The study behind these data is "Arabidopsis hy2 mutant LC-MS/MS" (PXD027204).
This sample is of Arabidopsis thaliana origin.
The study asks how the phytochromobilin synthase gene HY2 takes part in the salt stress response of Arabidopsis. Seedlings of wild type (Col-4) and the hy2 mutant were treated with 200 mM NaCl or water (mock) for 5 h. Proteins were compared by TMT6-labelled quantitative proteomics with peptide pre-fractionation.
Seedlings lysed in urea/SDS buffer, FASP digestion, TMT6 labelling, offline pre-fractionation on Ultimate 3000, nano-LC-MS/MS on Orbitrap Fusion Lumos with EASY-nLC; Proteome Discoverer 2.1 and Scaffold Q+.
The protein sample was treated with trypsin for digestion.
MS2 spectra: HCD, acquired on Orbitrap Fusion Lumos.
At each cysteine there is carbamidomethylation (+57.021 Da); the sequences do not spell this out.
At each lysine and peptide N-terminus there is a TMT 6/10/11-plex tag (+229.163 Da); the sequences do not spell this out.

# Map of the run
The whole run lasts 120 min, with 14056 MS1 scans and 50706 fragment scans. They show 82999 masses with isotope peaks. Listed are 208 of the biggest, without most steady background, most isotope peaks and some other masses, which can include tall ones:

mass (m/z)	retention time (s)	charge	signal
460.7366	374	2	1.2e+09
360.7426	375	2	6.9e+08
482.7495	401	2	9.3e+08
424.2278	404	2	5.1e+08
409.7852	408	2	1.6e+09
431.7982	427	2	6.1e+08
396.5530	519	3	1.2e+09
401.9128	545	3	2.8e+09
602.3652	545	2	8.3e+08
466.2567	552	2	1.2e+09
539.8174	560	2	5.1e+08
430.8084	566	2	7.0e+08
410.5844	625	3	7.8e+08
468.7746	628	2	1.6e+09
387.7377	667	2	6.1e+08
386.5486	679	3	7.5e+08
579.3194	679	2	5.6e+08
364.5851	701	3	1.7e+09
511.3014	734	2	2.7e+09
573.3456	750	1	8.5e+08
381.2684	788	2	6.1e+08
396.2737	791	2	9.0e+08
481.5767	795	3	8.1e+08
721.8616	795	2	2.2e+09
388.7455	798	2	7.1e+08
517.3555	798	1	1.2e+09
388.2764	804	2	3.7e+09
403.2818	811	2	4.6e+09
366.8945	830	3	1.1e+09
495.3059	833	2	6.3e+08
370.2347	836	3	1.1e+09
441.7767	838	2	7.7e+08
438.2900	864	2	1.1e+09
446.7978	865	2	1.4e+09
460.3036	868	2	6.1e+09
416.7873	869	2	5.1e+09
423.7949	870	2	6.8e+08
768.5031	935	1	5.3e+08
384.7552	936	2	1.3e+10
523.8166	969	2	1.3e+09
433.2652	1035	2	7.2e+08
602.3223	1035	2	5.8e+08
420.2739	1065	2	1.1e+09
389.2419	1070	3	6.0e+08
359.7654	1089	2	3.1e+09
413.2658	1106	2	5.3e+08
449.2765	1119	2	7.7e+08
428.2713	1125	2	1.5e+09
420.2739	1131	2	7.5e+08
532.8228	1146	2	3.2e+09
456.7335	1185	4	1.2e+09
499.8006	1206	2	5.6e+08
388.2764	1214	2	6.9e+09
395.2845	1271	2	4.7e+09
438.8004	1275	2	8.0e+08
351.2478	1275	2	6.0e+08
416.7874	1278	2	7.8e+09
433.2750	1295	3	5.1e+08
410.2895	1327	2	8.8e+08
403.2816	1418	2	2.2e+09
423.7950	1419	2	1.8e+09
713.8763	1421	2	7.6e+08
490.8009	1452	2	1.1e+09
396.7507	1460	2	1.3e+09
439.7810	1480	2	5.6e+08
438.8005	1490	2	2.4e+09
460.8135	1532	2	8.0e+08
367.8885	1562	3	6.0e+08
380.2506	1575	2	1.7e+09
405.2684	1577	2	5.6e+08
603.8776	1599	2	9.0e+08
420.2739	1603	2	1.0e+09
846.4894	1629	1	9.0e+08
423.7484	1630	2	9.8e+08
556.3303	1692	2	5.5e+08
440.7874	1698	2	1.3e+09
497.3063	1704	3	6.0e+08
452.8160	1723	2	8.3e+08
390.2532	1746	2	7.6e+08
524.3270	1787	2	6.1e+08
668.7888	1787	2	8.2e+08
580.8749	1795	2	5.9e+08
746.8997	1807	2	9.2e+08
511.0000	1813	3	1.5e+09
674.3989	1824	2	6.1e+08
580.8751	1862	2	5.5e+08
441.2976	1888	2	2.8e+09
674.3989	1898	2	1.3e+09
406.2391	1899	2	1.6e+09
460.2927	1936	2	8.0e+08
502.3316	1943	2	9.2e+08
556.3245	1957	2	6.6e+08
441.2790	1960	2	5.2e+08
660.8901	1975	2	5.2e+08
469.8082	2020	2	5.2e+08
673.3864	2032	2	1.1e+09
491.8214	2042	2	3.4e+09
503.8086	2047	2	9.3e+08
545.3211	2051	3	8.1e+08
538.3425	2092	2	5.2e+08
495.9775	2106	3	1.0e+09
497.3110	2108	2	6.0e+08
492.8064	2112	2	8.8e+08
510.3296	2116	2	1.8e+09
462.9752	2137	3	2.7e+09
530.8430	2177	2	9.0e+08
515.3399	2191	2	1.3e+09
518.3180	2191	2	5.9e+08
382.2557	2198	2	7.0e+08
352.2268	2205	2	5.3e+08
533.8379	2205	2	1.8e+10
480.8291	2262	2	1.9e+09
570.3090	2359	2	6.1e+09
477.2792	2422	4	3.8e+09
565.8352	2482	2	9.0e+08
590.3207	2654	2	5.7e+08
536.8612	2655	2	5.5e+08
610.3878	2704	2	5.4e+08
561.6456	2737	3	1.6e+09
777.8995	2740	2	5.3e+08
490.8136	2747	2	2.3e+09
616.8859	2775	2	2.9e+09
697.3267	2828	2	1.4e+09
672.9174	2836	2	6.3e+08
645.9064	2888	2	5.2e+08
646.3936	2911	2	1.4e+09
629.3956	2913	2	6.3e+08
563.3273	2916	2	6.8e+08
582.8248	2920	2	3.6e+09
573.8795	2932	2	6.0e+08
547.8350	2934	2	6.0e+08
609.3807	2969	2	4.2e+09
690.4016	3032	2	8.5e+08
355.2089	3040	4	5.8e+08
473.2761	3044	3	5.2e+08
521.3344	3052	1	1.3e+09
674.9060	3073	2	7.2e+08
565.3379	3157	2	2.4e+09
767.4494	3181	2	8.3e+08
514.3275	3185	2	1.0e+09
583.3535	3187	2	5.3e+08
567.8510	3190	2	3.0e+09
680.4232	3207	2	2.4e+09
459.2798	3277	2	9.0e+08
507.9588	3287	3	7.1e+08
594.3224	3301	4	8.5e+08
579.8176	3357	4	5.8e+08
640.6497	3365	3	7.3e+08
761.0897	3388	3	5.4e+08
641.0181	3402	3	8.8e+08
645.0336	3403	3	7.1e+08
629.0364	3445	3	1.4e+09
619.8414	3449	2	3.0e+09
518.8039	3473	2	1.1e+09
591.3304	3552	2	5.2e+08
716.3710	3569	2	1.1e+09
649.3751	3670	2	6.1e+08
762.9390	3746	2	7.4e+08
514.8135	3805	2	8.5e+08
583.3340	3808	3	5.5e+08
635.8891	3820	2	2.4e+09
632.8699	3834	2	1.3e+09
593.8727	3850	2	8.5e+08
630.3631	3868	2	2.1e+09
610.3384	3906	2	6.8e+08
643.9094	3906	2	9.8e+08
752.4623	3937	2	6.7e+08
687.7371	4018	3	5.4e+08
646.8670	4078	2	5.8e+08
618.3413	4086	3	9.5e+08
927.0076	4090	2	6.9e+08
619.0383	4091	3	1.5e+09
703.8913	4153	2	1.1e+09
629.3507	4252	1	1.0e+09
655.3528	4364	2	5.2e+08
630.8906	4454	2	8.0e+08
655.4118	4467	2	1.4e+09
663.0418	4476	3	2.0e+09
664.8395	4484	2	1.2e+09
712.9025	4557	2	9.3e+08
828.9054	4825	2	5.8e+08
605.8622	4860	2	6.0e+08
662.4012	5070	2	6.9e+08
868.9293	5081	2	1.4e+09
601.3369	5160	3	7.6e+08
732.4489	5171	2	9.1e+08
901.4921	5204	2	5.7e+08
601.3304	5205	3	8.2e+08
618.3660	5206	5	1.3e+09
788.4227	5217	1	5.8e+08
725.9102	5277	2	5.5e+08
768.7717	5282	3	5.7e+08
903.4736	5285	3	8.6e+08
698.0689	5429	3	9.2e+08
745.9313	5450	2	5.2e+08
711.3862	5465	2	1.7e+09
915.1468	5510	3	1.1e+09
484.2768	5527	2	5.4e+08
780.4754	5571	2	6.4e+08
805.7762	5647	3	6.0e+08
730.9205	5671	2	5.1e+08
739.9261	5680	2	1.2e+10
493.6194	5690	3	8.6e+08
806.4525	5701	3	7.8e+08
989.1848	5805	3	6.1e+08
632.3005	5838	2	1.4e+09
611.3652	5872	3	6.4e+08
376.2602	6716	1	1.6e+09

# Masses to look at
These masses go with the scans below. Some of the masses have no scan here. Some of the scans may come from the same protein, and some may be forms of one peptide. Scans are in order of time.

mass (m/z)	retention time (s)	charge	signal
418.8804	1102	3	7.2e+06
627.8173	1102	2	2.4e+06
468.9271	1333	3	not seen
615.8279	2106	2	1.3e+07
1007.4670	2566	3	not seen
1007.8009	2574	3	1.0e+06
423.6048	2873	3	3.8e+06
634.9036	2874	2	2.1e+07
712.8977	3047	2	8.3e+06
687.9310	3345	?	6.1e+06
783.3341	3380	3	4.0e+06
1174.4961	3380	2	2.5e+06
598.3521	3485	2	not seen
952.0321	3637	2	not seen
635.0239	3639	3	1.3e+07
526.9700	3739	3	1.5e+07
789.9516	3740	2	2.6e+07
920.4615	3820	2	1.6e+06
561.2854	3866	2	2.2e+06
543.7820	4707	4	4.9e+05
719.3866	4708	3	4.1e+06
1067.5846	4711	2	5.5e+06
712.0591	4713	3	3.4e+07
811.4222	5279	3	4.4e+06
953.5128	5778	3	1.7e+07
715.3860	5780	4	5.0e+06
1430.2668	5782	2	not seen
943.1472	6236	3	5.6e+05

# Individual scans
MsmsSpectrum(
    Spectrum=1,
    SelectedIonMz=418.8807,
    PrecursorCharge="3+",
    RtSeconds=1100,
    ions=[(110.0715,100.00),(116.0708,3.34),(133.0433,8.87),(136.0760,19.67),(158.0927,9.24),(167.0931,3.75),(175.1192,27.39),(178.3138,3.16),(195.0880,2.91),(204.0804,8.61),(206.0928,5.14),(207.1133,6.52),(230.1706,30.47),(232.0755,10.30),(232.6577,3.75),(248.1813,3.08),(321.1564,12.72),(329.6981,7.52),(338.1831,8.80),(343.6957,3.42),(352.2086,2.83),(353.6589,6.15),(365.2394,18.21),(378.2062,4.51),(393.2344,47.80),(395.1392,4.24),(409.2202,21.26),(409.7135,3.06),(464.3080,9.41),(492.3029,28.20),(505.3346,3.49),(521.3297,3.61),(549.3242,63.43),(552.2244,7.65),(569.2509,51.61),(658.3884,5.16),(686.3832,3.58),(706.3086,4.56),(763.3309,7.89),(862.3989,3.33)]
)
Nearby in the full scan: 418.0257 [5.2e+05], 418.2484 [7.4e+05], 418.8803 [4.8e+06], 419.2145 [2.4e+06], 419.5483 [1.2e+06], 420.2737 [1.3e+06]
Proposed peptide: YVGHCAYR - 99%
From: CTF2A (Q9ZSN8)
Fragment matches:
- immonium H, 110.0715
- b3, 549.3242
- y4, 569.2509
- b1, 393.2344
- tag ion, 230.1706
- b2, 492.3029
- y1, 175.1192
- y3, 409.2202
- immonium Y, 136.0760
- a1, 365.2394
- y2-NH3, 321.1564
- int(CA), 232.0755
- a2, 464.3080
- y1-NH3, 158.0927
- immonium C(cam), 133.0433
- y2, 338.1831
- int(CA-CO), 204.0804
- y6, 763.3309
- y4-NH3, 552.2244
- y5^2+, 353.6589
- a4, 658.3884
- y5, 706.3086
- int(CAY), 395.1392
- int(GH-CO), 167.0931
- a3, 521.3297
- b4, 686.3832
- b4^2+, 343.6957
- y7, 862.3989
- int(GH), 195.0880

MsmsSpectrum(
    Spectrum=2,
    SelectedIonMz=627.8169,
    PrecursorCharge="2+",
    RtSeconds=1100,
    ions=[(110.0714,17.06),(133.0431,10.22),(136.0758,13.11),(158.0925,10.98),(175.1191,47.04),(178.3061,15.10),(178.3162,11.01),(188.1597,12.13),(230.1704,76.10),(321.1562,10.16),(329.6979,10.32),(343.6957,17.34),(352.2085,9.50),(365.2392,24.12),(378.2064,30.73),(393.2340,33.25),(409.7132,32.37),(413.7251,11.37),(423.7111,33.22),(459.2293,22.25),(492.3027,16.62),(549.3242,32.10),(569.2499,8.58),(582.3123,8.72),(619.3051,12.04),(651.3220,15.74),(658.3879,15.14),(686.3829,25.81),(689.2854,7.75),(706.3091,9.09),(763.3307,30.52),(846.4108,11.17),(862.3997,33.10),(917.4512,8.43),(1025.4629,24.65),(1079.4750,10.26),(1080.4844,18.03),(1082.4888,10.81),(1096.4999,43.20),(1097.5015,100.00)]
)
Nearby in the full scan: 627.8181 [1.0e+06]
The same neutral mass as scan 1, in a different charge state and at about the same time. The peaks in common include scan 1's b3, b4, b4^2+, y1, y4, y5, y6 and y7.
Proposed peptide: YVGHCAYR - 99%
From: CTF2A (Q9ZSN8)
Fragment matches:
- tag ion, 230.1704
- y1, 175.1191
- b1, 393.2340
- b5^2+, 423.7111
- y7, 862.3997
- b3, 549.3242
- y6, 763.3307
- b4, 686.3829
- a1, 365.2392
- b6^2+, 459.2293
- b4^2+, 343.6957
- immonium H, 110.0714
- b2, 492.3027
- a4, 658.3879
- immonium Y, 136.0758
- prec-NH3^2+, 619.3051
- b5, 846.4108
- y1-NH3, 158.0925
- immonium C(cam), 133.0431
- y2-NH3, 321.1562
- y5, 706.3091
- y4, 569.2499
- b6, 917.4512
- y5-NH3, 689.2854

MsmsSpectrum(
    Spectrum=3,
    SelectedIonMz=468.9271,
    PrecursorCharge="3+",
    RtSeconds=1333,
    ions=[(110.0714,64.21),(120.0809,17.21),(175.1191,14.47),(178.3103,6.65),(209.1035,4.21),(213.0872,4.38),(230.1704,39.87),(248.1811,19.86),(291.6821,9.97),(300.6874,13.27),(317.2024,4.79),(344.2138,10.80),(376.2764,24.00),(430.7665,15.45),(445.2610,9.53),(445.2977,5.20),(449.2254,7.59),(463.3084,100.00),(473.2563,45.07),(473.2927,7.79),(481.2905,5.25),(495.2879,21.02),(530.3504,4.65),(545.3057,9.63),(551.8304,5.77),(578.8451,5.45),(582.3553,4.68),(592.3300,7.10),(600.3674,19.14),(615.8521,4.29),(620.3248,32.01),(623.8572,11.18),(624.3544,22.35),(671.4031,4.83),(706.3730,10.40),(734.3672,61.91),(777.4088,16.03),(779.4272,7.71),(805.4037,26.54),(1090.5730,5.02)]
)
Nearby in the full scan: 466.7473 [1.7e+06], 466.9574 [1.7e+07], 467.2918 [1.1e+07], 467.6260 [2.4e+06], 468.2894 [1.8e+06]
Proposed peptide: NEFNAHSK - 99%
From: Ras-related protein RABA5d (RABA5D, Q9SIP0)
Fragment matches:
- y2, 463.3084
- immonium H, 110.0714
- b4, 734.3672
- b2, 473.2563
- tag ion, 230.1704
- b3, 620.3248
- b5, 805.4037
- y1, 376.2764
- y3, 600.3674
- immonium F, 120.0809
- a5, 777.4088
- y3^2+, 300.6874
- b1, 344.2138
- a4, 706.3730
- y3-H2O^2+, 291.6821
- a2, 445.2610
- a3, 592.3300
- y2-H2O, 445.2977
- y4, 671.4031
- y3-H2O, 582.3553
- int(AH), 209.1035

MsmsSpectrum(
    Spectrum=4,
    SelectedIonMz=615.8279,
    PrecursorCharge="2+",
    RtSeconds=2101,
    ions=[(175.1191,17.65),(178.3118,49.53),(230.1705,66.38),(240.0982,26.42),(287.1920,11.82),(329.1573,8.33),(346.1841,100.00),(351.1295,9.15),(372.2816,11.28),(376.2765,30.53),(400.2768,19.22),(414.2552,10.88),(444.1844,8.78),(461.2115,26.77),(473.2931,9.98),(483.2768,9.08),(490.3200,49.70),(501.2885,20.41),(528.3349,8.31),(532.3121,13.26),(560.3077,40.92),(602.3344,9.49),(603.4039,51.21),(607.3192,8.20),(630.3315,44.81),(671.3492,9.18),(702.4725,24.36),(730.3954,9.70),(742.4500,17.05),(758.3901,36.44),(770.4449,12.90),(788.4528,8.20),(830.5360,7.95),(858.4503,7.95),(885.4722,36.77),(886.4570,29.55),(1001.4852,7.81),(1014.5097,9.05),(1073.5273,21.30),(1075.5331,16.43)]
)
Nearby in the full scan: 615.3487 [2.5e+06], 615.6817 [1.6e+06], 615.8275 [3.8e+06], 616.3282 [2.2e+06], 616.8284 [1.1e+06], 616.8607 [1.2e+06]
Proposed peptide: GLCPLN(+0.98)GNR - 99%
From: Peroxidase 34 (PER34, Q9SMU8)
Fragment matches:
- y3, 346.1841
- tag ion, 230.1705
- b3, 560.3077
- b6, 885.4722
- y4, 461.2115
- b2, 400.2768
- y1, 175.1191
- a5, 742.4500
- a3, 532.3121
- b5, 770.4449
- b1, 287.1920
- a2, 372.2816
- y6, 671.3492
- y4-NH3, 444.1844
- y3-NH3, 329.1573
- prec-NH3^2+, 607.3192

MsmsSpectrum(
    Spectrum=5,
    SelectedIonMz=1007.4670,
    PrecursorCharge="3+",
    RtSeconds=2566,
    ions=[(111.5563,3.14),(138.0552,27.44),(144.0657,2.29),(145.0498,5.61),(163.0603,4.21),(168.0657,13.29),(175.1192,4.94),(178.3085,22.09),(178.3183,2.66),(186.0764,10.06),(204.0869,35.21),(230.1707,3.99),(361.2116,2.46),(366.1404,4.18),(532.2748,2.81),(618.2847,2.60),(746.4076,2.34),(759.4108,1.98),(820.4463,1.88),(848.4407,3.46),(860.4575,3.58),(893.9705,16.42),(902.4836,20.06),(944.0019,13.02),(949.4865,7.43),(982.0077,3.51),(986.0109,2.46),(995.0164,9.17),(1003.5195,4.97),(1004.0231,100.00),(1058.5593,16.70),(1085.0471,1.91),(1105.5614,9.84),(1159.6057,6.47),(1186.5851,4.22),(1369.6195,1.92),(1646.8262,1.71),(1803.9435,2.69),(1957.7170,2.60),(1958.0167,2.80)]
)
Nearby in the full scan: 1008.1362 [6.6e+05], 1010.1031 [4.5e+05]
Proposed peptide: MGN(+1216.42)ITPTTGTQGQIR - 90%
From: Peroxidase 34 (PER34, Q9SMU8) (or a close relative)
Fragment matches:
- Y1^2+, 1004.0231
- ox HexNAc, 204.0869
- ox HexNAc fragment, 138.0552
- Y0^2+, 902.4836
- y10, 1058.5593
- ox HexNAc-2H2O, 168.0657
- ox HexNAc-H2O, 186.0764
- Y2^2+, 1105.5614
- y11, 1159.6057
- y1, 175.1192
- ox HexHexNAc, 366.1404
- tag ion, 230.1707
- y8, 860.4575
- b3, 532.2748
- Y0, 1803.9435
- b1, 361.2116
- b5, 746.4076
- ox HexNAc fragment, 144.0657
- y7, 759.4108

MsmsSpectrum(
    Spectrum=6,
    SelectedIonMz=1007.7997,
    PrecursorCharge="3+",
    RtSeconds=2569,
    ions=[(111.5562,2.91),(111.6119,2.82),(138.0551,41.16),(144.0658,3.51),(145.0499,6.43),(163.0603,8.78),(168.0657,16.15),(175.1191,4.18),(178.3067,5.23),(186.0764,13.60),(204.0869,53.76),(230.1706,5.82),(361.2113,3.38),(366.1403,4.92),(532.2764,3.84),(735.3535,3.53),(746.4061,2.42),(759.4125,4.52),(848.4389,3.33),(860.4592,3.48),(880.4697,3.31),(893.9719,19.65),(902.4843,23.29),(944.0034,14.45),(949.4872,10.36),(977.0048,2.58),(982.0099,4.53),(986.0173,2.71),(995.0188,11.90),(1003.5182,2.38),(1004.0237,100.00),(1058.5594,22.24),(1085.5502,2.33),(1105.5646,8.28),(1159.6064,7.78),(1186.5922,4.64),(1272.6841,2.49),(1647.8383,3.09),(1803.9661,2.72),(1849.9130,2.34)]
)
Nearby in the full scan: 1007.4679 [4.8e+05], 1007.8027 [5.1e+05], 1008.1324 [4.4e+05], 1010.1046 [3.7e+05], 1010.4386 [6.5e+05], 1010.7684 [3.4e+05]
Proposed peptide: MGN(+1216.42)ITPTTGTQGQIR selected as M+1 - 90%
From: Peroxidase 34 (PER34, Q9SMU8) (or a close relative)
Fragment matches:
- Y1^2+, 1004.0237
- ox HexNAc, 204.0869
- ox HexNAc fragment, 138.0551
- Y0^2+, 902.4843
- y10, 1058.5594
- ox HexNAc-2H2O, 168.0657
- ox HexNAc-H2O, 186.0764
- Y2^2+, 1105.5646
- y11, 1159.6064
- tag ion, 230.1706
- ox HexHexNAc, 366.1403
- b10-NH3, 1186.5922
- y7, 759.4125
- y1, 175.1191
- b3, 532.2764
- ox HexNAc fragment, 144.0658
- y8, 860.4592
- b1, 361.2113
- Y0, 1803.9661
- y12, 1272.6841
- b5, 746.4061
- b9-NH3, 1085.5502

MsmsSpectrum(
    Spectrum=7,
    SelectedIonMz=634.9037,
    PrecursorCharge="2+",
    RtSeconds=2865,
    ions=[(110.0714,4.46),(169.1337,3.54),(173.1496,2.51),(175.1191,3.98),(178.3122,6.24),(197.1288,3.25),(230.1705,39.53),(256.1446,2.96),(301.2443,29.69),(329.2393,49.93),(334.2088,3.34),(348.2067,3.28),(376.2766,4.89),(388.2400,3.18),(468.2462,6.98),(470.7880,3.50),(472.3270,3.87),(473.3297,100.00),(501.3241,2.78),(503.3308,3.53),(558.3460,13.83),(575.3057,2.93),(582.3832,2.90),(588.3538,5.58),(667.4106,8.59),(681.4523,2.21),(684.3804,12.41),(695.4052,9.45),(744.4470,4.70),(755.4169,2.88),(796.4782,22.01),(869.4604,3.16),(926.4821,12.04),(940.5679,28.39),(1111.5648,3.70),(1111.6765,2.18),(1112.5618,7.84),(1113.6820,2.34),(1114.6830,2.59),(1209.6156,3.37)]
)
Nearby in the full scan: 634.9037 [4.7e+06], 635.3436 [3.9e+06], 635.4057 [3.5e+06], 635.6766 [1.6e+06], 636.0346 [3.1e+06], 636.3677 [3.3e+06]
Proposed peptide: VPVGVDPK - 99%
From: Zinc finger CCCH domain-containing protein 21 (At2g20280, Q9SK74)
Fragment matches:
- y2, 473.3297
- b1, 329.2393
- tag ion, 230.1705
- a1, 301.2443
- y7, 940.5679
- b6, 796.4782
- int(PVGVD), 468.2462
- y3, 588.3538
- y1, 376.2766
- y5, 744.4470
- int(PV-CO), 169.1337
- y7^2+, 470.7880
- int(PV), 197.1288
- b4, 582.3832
- b5, 681.4523

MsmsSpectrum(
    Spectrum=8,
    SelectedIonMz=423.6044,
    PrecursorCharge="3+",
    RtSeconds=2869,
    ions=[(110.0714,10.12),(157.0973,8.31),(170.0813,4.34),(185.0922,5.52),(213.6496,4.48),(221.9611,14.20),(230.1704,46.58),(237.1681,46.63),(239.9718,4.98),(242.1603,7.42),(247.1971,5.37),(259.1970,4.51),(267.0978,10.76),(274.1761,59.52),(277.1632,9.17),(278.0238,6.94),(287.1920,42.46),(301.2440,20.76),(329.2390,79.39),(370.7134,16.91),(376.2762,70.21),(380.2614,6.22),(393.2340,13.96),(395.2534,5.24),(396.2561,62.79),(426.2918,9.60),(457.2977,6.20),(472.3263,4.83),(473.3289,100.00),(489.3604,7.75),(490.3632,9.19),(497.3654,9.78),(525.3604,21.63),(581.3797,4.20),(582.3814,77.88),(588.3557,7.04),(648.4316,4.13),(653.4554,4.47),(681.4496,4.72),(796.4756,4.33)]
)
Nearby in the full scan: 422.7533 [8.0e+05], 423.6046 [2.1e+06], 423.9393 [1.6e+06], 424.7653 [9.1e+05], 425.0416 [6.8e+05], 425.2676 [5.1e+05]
Same neutral mass as scan 7, at another charge and at about the same time. Shared peaks include that scan's b1, b4, b5, b6, y1, y2 and y3.
Proposed peptide: VPVGVDPK - 99%
From: Zinc finger CCCH domain-containing protein 21 (At2g20280, Q9SK74)
Fragment matches:
- y2, 473.3289
- b1, 329.2390
- b4, 582.3814
- y1, 376.2762
- y2^2+, 237.1681
- tag ion, 230.1704
- b3, 525.3604
- a1, 301.2440
- a3, 497.3654
- b2, 426.2918
- int(VG), 157.0973
- y3, 588.3557
- b5, 681.4496
- a5, 653.4554
- b6, 796.4756

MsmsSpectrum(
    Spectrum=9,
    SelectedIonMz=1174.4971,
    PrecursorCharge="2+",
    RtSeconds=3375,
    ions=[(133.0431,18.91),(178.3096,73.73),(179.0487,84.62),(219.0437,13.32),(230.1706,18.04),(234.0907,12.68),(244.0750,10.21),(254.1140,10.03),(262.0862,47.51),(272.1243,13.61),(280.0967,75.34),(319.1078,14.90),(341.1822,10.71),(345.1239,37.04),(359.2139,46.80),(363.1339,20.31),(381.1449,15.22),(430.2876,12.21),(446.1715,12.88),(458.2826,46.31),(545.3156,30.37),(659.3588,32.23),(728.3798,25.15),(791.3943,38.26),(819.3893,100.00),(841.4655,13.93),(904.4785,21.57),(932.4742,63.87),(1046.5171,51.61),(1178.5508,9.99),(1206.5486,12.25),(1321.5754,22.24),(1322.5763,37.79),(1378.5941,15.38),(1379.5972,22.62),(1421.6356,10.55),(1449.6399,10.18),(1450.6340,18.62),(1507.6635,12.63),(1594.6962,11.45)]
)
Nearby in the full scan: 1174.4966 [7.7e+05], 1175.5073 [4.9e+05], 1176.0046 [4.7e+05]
Proposed peptide: EVSNCINCDGAGSLTCTTC - 99%
From: Protein disulfide-isomerase LQY1, chloroplastic (LQY1, Q8GSJ6)
Fragment matches:
- b5, 819.3893
- y1, 179.0487
- y2, 280.0967
- b6, 932.4742
- b7, 1046.5171
- y2-H2O, 262.0862
- b1, 359.2139
- b2, 458.2826
- a5, 791.3943
- b4, 659.3588
- b3, 545.3156
- b10 isotope, 1379.5972
- b9, 1321.5754
- a6, 904.4785
- y3-H2O, 363.1339
- immonium C(cam), 133.0431
- tag ion, 230.1706
- b10, 1378.5941
- y3, 381.1449
- b8, 1206.5486
- a2, 430.2876
- a11, 1421.6356
- b11, 1449.6399
- a8, 1178.5508

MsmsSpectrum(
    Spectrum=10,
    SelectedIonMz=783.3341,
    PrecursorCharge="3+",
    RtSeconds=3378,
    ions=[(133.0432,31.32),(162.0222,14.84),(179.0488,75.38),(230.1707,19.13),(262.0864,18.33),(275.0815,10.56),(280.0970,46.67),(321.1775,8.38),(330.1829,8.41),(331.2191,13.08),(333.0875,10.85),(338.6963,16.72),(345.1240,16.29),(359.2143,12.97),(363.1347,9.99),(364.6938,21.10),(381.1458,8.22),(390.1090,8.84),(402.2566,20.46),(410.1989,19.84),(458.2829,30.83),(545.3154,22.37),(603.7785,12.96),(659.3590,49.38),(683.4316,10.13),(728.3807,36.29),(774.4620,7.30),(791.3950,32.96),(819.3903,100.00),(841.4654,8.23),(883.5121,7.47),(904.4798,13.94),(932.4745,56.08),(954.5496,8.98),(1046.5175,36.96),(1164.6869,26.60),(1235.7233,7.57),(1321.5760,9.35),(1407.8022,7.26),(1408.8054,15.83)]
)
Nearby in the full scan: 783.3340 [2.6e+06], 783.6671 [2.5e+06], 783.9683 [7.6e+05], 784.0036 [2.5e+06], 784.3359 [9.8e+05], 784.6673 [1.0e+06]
The same neutral mass as scan 9, in a different charge state and at about the same time. The peaks in common include scan 9's b4, b5, b6, b7, b9, y1, y2 and y3.
Proposed peptide: EVSNCINCDGAGSLTCTTC - 99%
From: Protein disulfide-isomerase LQY1, chloroplastic (LQY1, Q8GSJ6)
Fragment matches:
- b5, 819.3903
- y1, 179.0488
- b6, 932.4745
- b4, 659.3590
- y2, 280.0970
- b7, 1046.5175
- a5, 791.3950
- immonium C(cam), 133.0432
- b2, 458.2829
- b3, 545.3154
- tag ion, 230.1707
- y2-H2O, 262.0864
- a6, 904.4798
- a1, 331.2191
- b1, 359.2143
- int(CDG), 333.0875
- int(NC), 275.0815
- y3-H2O, 363.1347
- b9, 1321.5760
- int(NCD), 390.1090
- y3, 381.1458

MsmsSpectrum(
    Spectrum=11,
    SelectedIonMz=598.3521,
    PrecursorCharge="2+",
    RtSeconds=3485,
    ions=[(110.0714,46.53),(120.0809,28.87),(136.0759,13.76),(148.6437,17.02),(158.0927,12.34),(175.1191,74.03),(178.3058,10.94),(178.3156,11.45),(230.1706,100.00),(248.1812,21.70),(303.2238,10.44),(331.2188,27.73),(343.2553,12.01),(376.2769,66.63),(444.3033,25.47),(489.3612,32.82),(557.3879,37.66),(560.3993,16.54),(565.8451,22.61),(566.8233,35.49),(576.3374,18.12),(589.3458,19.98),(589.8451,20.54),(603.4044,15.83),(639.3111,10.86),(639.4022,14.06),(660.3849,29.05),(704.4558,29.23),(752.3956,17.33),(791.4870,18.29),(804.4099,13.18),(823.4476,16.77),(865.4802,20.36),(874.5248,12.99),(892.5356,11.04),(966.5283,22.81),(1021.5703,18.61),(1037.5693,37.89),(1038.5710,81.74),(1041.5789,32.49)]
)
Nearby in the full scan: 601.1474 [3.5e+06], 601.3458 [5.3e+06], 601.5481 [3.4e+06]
Proposed peptide: TILFSTER - 90%
From: Probable manganese-transporting ATPase PDR2 (PDR2, Q9LT02)
Fragment matches:
- tag ion, 230.1706
- y1, 175.1191
- b3, 557.3879
- b4, 704.4558
- immonium F, 120.0809
- b1, 331.2188
- b2, 444.3033
- prec-H2O^2+ isotope, 589.8451
- y7, 865.4802
- prec-H2O^2+, 589.3458
- b7, 1021.5703
- b5, 791.4870
- y6, 752.3956
- b6-H2O, 874.5248
- y1-NH3, 158.0927
- b6, 892.5356
- y5, 639.3111
- a1, 303.2238

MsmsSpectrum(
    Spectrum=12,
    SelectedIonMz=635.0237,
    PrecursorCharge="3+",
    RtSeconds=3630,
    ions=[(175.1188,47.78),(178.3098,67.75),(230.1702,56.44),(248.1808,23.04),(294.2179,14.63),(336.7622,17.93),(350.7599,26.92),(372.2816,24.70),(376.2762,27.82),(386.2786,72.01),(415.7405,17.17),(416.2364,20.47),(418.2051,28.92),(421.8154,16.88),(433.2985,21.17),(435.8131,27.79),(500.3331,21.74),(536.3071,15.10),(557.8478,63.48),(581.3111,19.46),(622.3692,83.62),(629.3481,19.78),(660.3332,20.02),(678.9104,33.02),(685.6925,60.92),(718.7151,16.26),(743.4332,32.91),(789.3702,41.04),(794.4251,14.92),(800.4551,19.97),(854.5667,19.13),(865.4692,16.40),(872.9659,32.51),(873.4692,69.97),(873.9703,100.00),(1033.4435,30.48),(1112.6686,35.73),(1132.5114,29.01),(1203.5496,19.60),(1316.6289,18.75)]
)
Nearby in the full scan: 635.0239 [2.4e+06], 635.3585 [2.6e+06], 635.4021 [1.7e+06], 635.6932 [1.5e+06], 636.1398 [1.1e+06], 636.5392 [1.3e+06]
Proposed peptide: KLAVEDEIENER - 99%
From: Zinc finger CCCH domain-containing protein 21 (At2g20280, Q9SK74)
Fragment matches:
- b7^2+, 622.3692
- b3^2+, 386.2786
- b6^2+, 557.8478
- tag ion, 230.1702
- y1, 175.1188
- y6, 789.3702
- b8^2+, 678.9104
- b9^2+, 743.4332
- y8, 1033.4435
- y9, 1132.5114
- y3, 418.2051
- b4^2+, 435.8131
- b2^2+, 350.7599
- b5^2+, 500.3331
- y5, 660.3332
- b10^2+, 800.4551
- prec-NH3^3+, 629.3481
- y10, 1203.5496
- y11, 1316.6289
- b1^2+, 294.2179

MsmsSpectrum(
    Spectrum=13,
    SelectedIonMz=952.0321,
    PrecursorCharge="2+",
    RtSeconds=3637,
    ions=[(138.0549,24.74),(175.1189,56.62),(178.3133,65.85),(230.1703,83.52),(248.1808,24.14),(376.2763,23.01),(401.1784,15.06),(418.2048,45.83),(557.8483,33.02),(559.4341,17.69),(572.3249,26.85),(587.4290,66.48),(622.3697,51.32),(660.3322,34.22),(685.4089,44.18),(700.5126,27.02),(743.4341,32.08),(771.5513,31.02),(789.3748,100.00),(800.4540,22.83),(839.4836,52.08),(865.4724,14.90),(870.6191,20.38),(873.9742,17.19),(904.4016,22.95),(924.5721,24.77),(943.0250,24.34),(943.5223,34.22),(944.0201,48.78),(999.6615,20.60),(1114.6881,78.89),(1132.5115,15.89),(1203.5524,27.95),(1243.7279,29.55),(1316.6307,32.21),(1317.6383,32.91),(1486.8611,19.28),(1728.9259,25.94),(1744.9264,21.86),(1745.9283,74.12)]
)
The same neutral mass as scan 12, in a different charge state and at about the same time. Shared peaks include that scan's b10^2+, y1, y3, y5, y6, y9, y10 and y11.
Proposed peptide: KLAVEDEIENER - 99%
From: Zinc finger CCCH domain-containing protein 21 (At2g20280, Q9SK74)
Fragment matches:
- y6, 789.3748
- tag ion, 230.1703
- b6, 1114.6881
- b1, 587.4290
- y1, 175.1189
- b7^2+, 622.3697
- prec-NH3^2+ isotope, 944.0201
- y3, 418.2048
- y5, 660.3322
- prec-NH3^2+, 943.5223
- b6^2+, 557.8483
- y11 isotope, 1317.6383
- y11, 1316.6307
- b9^2+, 743.4341
- b3, 771.5513
- b7, 1243.7279
- y10, 1203.5524
- b2, 700.5126
- prec-H2O^2+, 943.0250
- y7, 904.4016
- b10^2+, 800.4540
- b5, 999.6615
- b4, 870.6191
- a1, 559.4341
- y9, 1132.5115
- y3-NH3, 401.1784

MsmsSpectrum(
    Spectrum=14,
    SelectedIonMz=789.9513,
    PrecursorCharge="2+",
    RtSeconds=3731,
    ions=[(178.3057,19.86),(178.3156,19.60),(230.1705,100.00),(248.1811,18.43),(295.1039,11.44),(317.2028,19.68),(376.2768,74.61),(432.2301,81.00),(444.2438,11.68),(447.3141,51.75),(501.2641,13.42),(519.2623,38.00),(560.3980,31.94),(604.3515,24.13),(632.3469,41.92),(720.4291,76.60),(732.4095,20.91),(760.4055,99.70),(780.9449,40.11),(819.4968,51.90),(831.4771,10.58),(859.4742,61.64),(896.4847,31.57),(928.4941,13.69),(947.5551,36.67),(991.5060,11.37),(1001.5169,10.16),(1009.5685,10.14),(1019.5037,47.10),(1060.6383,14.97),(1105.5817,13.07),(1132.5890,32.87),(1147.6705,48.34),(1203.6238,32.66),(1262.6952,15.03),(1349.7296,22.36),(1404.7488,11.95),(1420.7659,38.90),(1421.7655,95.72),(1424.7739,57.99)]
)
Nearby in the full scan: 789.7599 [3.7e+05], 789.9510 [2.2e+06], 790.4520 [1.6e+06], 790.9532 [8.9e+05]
Proposed peptide: SDSLQVCLAK - 99%
From: Leucine-rich repeat protein kinase family protein (SIF3, F4IB63)
Fragment matches:
- tag ion, 230.1705
- b5, 760.4055
- b2, 432.2301
- y4, 720.4291
- y1, 376.2768
- b6, 859.4742
- y5, 819.4968
- y2, 447.3141
- y8, 1147.6705
- b7, 1019.5037
- b4, 632.3469
- prec-H2O^2+, 780.9449
- b3, 519.2623
- y6, 947.5551
- b8, 1132.5890
- b9, 1203.6238
- y3, 560.3980
- a4, 604.3515
- a5, 732.4095
- b1, 317.2028
- y9, 1262.6952
- y7, 1060.6383
- a7, 991.5060
- a6, 831.4771

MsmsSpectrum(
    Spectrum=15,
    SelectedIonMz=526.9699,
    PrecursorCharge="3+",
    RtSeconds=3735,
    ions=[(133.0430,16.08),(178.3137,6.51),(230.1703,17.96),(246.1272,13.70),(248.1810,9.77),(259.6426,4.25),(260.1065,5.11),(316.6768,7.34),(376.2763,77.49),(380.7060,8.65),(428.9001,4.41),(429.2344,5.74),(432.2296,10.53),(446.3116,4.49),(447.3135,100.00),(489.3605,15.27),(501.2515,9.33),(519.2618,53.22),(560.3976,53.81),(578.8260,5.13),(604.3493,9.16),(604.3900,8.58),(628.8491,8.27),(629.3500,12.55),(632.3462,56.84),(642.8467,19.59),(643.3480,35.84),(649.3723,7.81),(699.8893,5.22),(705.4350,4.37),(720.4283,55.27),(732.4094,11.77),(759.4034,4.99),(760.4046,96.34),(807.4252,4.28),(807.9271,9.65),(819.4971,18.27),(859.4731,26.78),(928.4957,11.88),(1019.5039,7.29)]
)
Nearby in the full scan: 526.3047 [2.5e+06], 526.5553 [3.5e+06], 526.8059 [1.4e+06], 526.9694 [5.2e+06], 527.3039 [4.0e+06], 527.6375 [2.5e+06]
The same neutral mass as scan 14, at another charge and at about the same time. Shared peaks include that scan's b5, b6, b7, y1, y2, y3, y4 and y5.
Proposed peptide: SDSLQVCLAK - 99%
From: Leucine-rich repeat protein kinase family protein (SIF3, F4IB63)
Fragment matches:
- y2, 447.3135
- b5, 760.4046
- y1, 376.2763
- b4, 632.3462
- y4, 720.4283
- y3, 560.3976
- b3, 519.2618
- b6, 859.4731
- y5, 819.4971
- tag ion, 230.1703
- immonium C(cam), 133.0430
- a5, 732.4094
- b2, 432.2296
- b3-H2O, 501.2515
- a4, 604.3493
- b7, 1019.5039
- int(VC), 260.1065

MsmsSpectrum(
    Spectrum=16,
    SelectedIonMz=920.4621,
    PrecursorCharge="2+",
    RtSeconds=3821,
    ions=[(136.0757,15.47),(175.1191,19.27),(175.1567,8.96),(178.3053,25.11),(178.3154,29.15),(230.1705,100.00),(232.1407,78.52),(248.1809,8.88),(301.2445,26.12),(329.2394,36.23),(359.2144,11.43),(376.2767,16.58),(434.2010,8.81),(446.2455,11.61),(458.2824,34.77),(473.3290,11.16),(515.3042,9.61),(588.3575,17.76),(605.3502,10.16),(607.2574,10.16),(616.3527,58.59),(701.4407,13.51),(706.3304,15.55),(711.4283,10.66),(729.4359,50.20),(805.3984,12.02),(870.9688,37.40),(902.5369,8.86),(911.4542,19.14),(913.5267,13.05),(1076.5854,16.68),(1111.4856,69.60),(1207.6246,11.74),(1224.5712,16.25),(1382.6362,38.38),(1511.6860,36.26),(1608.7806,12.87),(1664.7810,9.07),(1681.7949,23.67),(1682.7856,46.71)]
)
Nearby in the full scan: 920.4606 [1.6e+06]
Proposed peptide: VEGTLPSYMQASDGR - 99%
From: Leucine-rich repeat protein kinase family protein (SIF3, F4IB63)
Fragment matches:
- tag ion, 230.1705
- y2, 232.1407
- y10, 1111.4856
- b4, 616.3527
- b5, 729.4359
- y13, 1382.6362
- y14, 1511.6860
- b1, 329.2394
- b2, 458.2824
- a1, 301.2445
- y1, 175.1191
- prec-H2O^2+, 911.4542
- a4, 588.3575
- b8, 1076.5854
- y11, 1224.5712
- immonium Y, 136.0757
- a5, 701.4407
- b7, 913.5267
- b13, 1608.7806
- b9, 1207.6246
- b5-H2O, 711.4283
- int(PSYMQ), 607.2574
- b3, 515.3042
- y4, 434.2010

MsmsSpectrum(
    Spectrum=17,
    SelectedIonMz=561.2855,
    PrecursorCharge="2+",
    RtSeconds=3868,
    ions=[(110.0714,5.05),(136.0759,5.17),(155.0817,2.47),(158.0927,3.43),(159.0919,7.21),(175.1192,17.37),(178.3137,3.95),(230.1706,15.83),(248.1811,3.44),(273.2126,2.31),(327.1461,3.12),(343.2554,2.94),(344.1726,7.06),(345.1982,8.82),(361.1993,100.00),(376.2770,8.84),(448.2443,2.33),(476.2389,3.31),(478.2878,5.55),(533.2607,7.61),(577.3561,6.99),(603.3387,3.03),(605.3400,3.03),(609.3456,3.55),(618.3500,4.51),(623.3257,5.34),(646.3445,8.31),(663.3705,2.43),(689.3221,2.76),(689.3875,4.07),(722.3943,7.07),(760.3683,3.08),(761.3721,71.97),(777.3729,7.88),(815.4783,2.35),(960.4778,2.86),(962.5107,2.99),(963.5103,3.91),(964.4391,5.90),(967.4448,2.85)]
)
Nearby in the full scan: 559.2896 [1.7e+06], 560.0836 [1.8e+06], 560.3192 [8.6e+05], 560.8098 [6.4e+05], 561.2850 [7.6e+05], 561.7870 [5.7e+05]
Proposed peptide: DMGLDWR - 98%
From: Cryptochrome DASH, chloroplastic/mitochondrial (CRYD, Q84KJ5)
Fragment matches:
- y2, 361.1993
- b5, 761.3721
- y1, 175.1192
- tag ion, 230.1706
- b1, 345.1982
- b4, 646.3445
- y6, 777.3729
- b3, 533.2607
- immonium W, 159.0919
- y2-NH3, 344.1726
- a4, 618.3500
- y1-NH3, 158.0927
- b2, 476.2389
- a2, 448.2443

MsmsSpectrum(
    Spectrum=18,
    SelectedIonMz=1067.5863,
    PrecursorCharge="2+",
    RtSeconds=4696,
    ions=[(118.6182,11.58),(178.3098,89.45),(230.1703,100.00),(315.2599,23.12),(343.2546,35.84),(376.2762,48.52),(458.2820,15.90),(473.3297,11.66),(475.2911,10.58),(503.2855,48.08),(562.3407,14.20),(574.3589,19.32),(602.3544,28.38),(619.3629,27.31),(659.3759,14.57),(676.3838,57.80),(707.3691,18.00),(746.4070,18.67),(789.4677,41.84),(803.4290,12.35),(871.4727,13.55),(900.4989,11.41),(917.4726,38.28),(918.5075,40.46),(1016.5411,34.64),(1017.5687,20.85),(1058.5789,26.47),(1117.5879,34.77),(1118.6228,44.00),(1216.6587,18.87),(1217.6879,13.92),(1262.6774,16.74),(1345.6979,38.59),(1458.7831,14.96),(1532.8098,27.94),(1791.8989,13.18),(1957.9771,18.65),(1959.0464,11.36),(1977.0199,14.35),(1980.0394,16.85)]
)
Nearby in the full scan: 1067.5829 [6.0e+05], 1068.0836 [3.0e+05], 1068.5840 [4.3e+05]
Proposed peptide: LCVGSGNVTVELGGGEK - 99%
From: Protein disulfide-isomerase LQY1, chloroplastic (LQY1, Q8GSJ6)
Fragment matches:
- tag ion, 230.1703
- y5, 676.3838
- y1, 376.2762
- b2, 503.2855
- y9, 1118.6228
- y6, 789.4677
- y7, 918.5075
- b11, 1345.6979
- b7, 917.4726
- b1, 343.2546
- b9, 1117.5879
- b8, 1016.5411
- b3, 602.3544
- y14, 1532.8098
- y4, 619.3629
- prec-H2O^2+, 1058.5789
- a1, 315.2599
- a3, 574.3589
- b10, 1216.6587
- b5, 746.4070
- b12, 1458.7831
- b4, 659.3759
- y3, 562.3407
- y10, 1217.6879
- y16, 1791.8989
- b6, 803.4290
- y7-H2O, 900.4989
- a2, 475.2911

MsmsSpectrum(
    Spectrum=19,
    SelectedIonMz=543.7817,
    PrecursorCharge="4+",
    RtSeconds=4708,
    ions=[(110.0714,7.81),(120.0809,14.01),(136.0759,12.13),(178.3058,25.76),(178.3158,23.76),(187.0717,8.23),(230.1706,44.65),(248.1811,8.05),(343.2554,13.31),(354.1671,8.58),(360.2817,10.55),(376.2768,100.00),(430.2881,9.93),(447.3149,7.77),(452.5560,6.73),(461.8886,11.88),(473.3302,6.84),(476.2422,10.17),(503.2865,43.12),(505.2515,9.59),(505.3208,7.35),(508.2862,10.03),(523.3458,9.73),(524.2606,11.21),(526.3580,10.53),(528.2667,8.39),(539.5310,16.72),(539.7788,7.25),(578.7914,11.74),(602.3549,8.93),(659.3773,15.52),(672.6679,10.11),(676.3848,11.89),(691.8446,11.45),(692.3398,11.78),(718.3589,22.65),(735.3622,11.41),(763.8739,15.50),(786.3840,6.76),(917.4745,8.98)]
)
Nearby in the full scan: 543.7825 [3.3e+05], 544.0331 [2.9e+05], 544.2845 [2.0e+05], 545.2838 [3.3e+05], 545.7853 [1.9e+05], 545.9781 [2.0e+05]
Relative to scan 18, this peptide measures about 37.94 Da heavier. Recurring here: that scan's b1, b2, b3, b4, b7, y1 and y5.
Proposed peptide: LCVGSGNVTVELGGGEK with a calcium ion in place of two protons (+37.947 Da) (unlocalised) - 90%
From: Protein disulfide-isomerase LQY1, chloroplastic (LQY1, Q8GSJ6)
Fragment matches:
- y1, 376.2768
- tag ion, 230.1706
- b2, 503.2865
- prec-NH3^4+, 539.5310
- b4, 659.3773
- b1, 343.2554
- y5, 676.3848
- y9^2+, 578.7914
- b7, 917.4745
- b3, 602.3549
- y8^2+, 528.2667
- int(GE), 187.0717
- y2, 505.3208
- prec-NH3^4+ isotope, 539.7788

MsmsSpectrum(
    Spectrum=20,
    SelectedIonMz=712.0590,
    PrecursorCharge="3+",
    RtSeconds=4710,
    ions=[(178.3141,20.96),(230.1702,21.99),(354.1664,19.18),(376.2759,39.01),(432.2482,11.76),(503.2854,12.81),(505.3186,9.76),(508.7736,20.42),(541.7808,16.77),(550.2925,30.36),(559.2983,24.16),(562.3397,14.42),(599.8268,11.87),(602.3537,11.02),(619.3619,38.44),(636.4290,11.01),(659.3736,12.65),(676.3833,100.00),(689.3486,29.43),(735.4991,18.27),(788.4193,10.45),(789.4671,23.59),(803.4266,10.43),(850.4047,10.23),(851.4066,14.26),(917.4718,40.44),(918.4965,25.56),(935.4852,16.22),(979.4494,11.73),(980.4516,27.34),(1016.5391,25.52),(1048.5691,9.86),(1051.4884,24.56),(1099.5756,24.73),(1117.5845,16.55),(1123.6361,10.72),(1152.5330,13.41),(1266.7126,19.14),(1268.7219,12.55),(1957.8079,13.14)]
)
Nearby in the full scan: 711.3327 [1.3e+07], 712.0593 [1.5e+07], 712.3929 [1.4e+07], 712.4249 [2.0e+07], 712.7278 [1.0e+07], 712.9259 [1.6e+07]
Same neutral mass as scan 18, at another charge and at about the same time. Shared peaks include scan 18's b7, b8, b9, y1, y3, y4, y5 and y6.
Proposed peptide: LCVGSGNVTVELGGGEK - 99%
From: Protein disulfide-isomerase LQY1, chloroplastic (LQY1, Q8GSJ6)
Fragment matches:
- y5, 676.3833
- b7, 917.4718
- y1, 376.2759
- y4, 619.3619
- b8, 1016.5391
- b9-H2O, 1099.5756
- y6, 789.4671
- tag ion, 230.1702
- b9, 1117.5845
- y3, 562.3397
- b2, 503.2854
- b4, 659.3736
- b3, 602.3537
- b6, 803.4266
- y2, 505.3186
Likely interfering peptide: AMAADVFIK (2+), giving b2 432.2482, y3 636.4290, b5 689.3486, y4 735.4991, b6 788.4193, b7 935.4852, b8 1048.5691, y8 1123.6361

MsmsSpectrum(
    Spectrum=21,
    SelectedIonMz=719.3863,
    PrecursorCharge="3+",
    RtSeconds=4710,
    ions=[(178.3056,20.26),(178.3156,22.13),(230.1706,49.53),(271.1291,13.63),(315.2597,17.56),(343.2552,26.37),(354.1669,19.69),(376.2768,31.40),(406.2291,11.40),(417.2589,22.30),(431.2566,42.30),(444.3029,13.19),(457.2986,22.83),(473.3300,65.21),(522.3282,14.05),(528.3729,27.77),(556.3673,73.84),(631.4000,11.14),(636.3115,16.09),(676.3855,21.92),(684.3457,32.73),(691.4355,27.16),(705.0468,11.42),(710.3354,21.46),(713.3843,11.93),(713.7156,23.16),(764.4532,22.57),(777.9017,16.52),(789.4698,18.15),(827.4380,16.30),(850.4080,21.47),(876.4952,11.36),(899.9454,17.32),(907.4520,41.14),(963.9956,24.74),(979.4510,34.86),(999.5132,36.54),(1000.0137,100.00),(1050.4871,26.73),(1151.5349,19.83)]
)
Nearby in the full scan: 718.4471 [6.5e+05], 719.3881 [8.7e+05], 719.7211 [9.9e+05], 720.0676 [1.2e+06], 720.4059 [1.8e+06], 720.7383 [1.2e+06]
Proposed peptide: LCVGSGNVTVELGGGEK + a sodium ion in place of a proton (+21.982 Da) (site open) - 40%
From: Protein disulfide-isomerase LQY1, chloroplastic (LQY1, Q8GSJ6), if the peptide is right
Fragment matches:
- tag ion, 230.1706
- y16^2+, 907.4520
- b8-NH3, 999.5132
- y1, 376.2768
- b1, 343.2552
- prec-NH3^3+, 713.7156
- y5, 676.3855
- y6, 789.4698
- a1, 315.2597
- y14^2+, 777.9017
- y15^2+, 827.4380
- prec-H2O^3+, 713.3843

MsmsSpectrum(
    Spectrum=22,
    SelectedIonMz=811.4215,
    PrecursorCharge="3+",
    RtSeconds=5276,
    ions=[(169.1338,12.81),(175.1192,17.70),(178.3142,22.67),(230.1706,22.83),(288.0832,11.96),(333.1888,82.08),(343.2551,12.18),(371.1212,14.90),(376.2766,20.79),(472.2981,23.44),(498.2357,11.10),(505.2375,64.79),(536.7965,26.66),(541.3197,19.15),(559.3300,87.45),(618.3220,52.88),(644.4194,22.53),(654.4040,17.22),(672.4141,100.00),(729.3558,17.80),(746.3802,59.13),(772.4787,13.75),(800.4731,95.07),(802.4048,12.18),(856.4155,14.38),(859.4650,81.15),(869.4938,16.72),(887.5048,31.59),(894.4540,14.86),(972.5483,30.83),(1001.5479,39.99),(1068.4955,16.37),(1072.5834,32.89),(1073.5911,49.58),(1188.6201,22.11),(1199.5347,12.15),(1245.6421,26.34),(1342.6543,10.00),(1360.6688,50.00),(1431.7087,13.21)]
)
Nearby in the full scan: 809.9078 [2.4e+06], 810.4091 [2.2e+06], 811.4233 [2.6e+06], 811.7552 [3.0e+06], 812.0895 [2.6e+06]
Proposed peptide: LESIQSNAN(+0.98)GDTLLQLGDGTR - 99%
From: CTF2A (Q9ZSN8)
Fragment matches:
- b4, 672.4141
- b5, 800.4731
- b3, 559.3300
- y3, 333.1888
- y8, 859.4650
- y5, 505.2375
- y7, 746.3802
- y6, 618.3220
- y13, 1360.6688
- y10, 1073.5911
- b7, 1001.5479
- b8, 1072.5834
- b6, 887.5048
- y9, 972.5483
- y12, 1245.6421
- b2, 472.2981
- tag ion, 230.1706
- a4, 644.4194
- y11, 1188.6201
- b3-H2O, 541.3197
- y7-NH3, 729.3558
- y1, 175.1192
- b4-H2O, 654.4040
- b6-H2O, 869.4938
- a5, 772.4787
- y14, 1431.7087
- b1, 343.2551
- int(N(+0.98)GD), 288.0832

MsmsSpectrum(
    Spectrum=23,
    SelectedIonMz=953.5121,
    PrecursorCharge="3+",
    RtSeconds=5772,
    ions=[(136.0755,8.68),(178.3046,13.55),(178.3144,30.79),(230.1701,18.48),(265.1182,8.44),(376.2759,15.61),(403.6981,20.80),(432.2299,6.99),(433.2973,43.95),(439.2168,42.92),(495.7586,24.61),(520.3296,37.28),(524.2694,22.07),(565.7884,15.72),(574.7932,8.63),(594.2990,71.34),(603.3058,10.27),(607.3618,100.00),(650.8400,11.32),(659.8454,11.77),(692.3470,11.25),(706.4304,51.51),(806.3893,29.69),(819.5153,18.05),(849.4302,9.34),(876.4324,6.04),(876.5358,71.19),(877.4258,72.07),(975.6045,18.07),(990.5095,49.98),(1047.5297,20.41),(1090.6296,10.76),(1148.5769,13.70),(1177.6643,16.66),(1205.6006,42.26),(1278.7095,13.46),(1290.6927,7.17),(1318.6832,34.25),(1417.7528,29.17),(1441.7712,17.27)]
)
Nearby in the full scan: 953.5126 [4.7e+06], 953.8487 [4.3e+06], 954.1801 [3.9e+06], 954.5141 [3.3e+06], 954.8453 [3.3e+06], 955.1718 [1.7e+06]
Proposed peptide: DSPYNALGTGLVYTSDVGLVSSGK - 99%
From: Leucine-rich repeat protein kinase family protein (SIF3, F4IB63)
Fragment matches:
- y4, 607.3618
- b6, 877.4258
- y7, 876.5358
- y5, 706.4304
- b7, 990.5095
- y2, 433.2973
- b10, 1205.6006
- y3, 520.3296
- b11, 1318.6832
- b5, 806.3893
- b12, 1417.7528
- b8, 1047.5297
- tag ion, 230.1701
- y8, 975.6045
- y6, 819.5153
- y12, 1441.7712
- y10, 1177.6643
- y1, 376.2759
- b9, 1148.5769
- y11, 1278.7095
- b4, 692.3470
- y9, 1090.6296
- a6, 849.4302
- immonium Y, 136.0755
- int(YT), 265.1182
- a11, 1290.6927
- b2, 432.2299

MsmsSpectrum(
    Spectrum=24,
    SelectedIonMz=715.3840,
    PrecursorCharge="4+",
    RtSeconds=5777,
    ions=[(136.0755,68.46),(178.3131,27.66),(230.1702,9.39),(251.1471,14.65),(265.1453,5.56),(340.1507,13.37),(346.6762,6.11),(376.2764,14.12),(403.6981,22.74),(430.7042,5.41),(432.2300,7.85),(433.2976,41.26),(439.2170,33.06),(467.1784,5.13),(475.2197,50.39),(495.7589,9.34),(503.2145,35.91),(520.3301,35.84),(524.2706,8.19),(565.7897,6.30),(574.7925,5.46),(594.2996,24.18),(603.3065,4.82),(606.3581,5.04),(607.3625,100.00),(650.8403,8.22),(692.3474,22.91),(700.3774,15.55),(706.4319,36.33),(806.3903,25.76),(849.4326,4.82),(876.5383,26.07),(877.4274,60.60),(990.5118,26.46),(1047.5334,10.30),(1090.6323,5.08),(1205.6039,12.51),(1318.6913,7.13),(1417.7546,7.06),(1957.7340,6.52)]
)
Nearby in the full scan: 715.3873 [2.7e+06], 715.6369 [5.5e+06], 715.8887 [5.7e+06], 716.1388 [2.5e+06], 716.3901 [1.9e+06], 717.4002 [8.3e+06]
Same neutral mass as scan 23, in a different charge state and at about the same time. Shared peaks include that scan's b12, y1, y2, y3, y4, y5, y7 and y9.
Proposed peptide: DSPYNALGTGLVYTSDVGLVSSGK - 99%
From: Leucine-rich repeat protein kinase family protein (SIF3, F4IB63)
Fragment matches:
- y4, 607.3625
- immonium Y, 136.0755
- b6, 877.4274
- y2, 433.2976
- y5, 706.4319
- y3, 520.3301
- b7, 990.5118
- y7, 876.5383
- b5, 806.3903
- b4, 692.3474
- y1, 376.2764
- b10, 1205.6039
- b8, 1047.5334
- tag ion, 230.1702
- b2, 432.2300
- b11, 1318.6913
- b12, 1417.7546
- int(YTSD), 467.1784
- y9, 1090.6323
- a6, 849.4326

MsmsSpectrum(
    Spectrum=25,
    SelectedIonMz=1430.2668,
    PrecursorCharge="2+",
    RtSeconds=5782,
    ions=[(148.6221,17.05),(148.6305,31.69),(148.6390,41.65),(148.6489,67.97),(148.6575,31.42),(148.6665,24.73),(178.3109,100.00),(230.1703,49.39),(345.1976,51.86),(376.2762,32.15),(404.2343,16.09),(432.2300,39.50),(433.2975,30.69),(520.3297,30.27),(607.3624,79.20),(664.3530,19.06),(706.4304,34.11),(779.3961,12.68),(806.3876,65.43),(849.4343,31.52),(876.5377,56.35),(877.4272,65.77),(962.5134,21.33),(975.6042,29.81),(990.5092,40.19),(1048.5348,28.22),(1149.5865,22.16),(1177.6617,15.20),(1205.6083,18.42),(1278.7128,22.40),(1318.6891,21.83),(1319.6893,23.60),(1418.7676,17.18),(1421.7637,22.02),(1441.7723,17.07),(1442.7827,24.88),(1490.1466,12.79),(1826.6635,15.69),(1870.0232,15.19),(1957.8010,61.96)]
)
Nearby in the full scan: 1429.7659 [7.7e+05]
Proposed peptide: DSPYNALGTGLVYTSDVGLVSSGK selected as M+1 - 99%
From: Leucine-rich repeat protein kinase family protein (SIF3, F4IB63)
Fragment matches:
- y4, 607.3624
- b6, 877.4272
- b5, 806.3876
- y7, 876.5377
- b1, 345.1976
- tag ion, 230.1703
- b7, 990.5092
- b2, 432.2300
- y5, 706.4304
- y1, 376.2762
- a6, 849.4343
- y2, 433.2975
- y3, 520.3297
- y8, 975.6042
- y12 isotope, 1442.7827
- b11 isotope, 1319.6893
- y11, 1278.7128
- b11, 1318.6891
- a7, 962.5134
- b10, 1205.6083
- y12, 1441.7723
- a2, 404.2343
- y10, 1177.6617

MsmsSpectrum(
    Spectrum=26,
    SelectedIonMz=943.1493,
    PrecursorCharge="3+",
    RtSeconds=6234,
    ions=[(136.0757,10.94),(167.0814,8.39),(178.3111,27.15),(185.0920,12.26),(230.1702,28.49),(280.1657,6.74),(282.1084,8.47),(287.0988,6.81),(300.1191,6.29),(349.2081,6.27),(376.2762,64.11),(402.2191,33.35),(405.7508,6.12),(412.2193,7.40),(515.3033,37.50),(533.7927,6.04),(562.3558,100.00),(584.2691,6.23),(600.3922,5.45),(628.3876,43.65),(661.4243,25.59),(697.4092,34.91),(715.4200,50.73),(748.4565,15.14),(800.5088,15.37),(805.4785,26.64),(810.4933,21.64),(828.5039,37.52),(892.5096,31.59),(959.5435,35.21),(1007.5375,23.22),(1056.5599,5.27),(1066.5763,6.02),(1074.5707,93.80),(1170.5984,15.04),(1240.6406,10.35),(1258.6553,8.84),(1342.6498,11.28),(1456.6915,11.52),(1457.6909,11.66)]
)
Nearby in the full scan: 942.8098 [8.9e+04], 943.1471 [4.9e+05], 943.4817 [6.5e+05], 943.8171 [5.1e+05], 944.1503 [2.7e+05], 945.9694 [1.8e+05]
Proposed peptide: GDIISIMDPSLNGDYDSGSVWK - 99%
From: Leucine-rich repeat protein kinase family protein (SIF3, F4IB63)
Fragment matches:
- y2, 562.3558
- b8, 1074.5707
- y1, 376.2762
- b5, 715.4200
- b4, 628.3876
- b6, 828.5039
- b3, 515.3033
- b7, 959.5435
- b5-H2O, 697.4092
- b2, 402.2191
- y6, 892.5096
- tag ion, 230.1702
- y5, 805.4785
- y3, 661.4243
- y7, 1007.5375
- b6-H2O, 810.4933
- a6, 800.5088
- y4, 748.4565
- y8, 1170.5984
- int(PS), 185.0920
- y11 isotope, 1457.6909
- y11, 1456.6915
- y10, 1342.6498
- immonium Y, 136.0757
- b10-H2O, 1240.6406
- b10, 1258.6553
- int(DPS-H2O), 282.1084
- int(PS-H2O), 167.0814
- int(PSLN), 412.2193
- int(NGD), 287.0988
- int(DPS), 300.1191
- int(PSLNGD), 584.2691
- a4, 600.3922
- b8-H2O, 1056.5599

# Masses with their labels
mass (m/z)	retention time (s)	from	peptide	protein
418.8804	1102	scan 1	YVGHCAYR	CTF2A (Q9ZSN8)
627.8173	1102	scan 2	YVGHCAYR	CTF2A (Q9ZSN8)
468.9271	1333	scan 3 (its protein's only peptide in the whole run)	NEFNAHSK	RABA5D (rests on one peptide)
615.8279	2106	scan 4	GLCPLN(+0.98)GNR	PER34
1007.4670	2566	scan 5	MGN(+1216.42)ITPTTGTQGQIR	PER34 (or a close relative)
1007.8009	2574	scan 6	MGN(+1216.42)ITPTTGTQGQIR selected as M+1	PER34 (or a close relative)
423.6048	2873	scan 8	VPVGVDPK	At2g20280
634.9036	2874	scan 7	VPVGVDPK	At2g20280
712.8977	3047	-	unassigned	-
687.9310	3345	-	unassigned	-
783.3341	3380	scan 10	EVSNCINCDGAGSLTCTTC	LQY1
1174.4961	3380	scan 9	EVSNCINCDGAGSLTCTTC	LQY1
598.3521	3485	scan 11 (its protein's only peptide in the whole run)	TILFSTER	PDR2 (rests on one peptide)
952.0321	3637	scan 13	KLAVEDEIENER	At2g20280
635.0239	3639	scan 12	KLAVEDEIENER	At2g20280
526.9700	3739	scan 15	SDSLQVCLAK	SIF3
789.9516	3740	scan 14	SDSLQVCLAK	SIF3
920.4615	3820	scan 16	VEGTLPSYMQASDGR	SIF3
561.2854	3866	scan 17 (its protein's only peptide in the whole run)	DMGLDWR	CRYD (rests on one peptide)
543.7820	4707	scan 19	LCVGSGNVTVELGGGEK with a calcium ion in place of two protons (+37.947 Da); the site is not settled	LQY1
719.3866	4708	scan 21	LCVGSGNVTVELGGGEK with a sodium ion in place of a proton (+21.982 Da); the site is not settled (only a guess)	LQY1, if the peptide is right
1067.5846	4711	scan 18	LCVGSGNVTVELGGGEK	LQY1
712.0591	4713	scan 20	LCVGSGNVTVELGGGEK	LQY1
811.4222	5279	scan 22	LESIQSNAN(+0.98)GDTLLQLGDGTR	CTF2A (Q9ZSN8)
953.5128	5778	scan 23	DSPYNALGTGLVYTSDVGLVSSGK	SIF3
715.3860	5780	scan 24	DSPYNALGTGLVYTSDVGLVSSGK	SIF3
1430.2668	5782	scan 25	DSPYNALGTGLVYTSDVGLVSSGK selected as M+1	SIF3
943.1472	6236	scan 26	GDIISIMDPSLNGDYDSGSVWK	SIF3

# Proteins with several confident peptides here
- Scans 1, 2 and 22: 2 peptides of CTF2A (Q9ZSN8). These scans cover residues 176-196 and 223-230 of its 449 residues.
- Scans 4, 5 and 6: 2 peptides of Peroxidase 34 (PER34, Q9SMU8). These scans cover residues 237-245 and 314-328 of its 353 residues. 1 of the peptides could also come from a close relative.
- Scans 7, 8, 12 and 13: 2 peptides of Zinc finger CCCH domain-containing protein 21 (At2g20280, Q9SK74). These scans cover residues 83-90 and 217-228 of its 371 residues.
- Scans 9, 10, 18, 19 and 20: 2 peptides of Protein disulfide-isomerase LQY1, chloroplastic (LQY1, Q8GSJ6). These scans cover residues 100-135 of its 154 residues. Scan 21 may belong here too.
- Scans 14, 15, 16, 23, 24, 25 and 26: 4 peptides of Leucine-rich repeat protein kinase family protein (SIF3, F4IB63). These scans cover residues 37-60, 147-156, 537-551 and 799-820 of its 884 residues.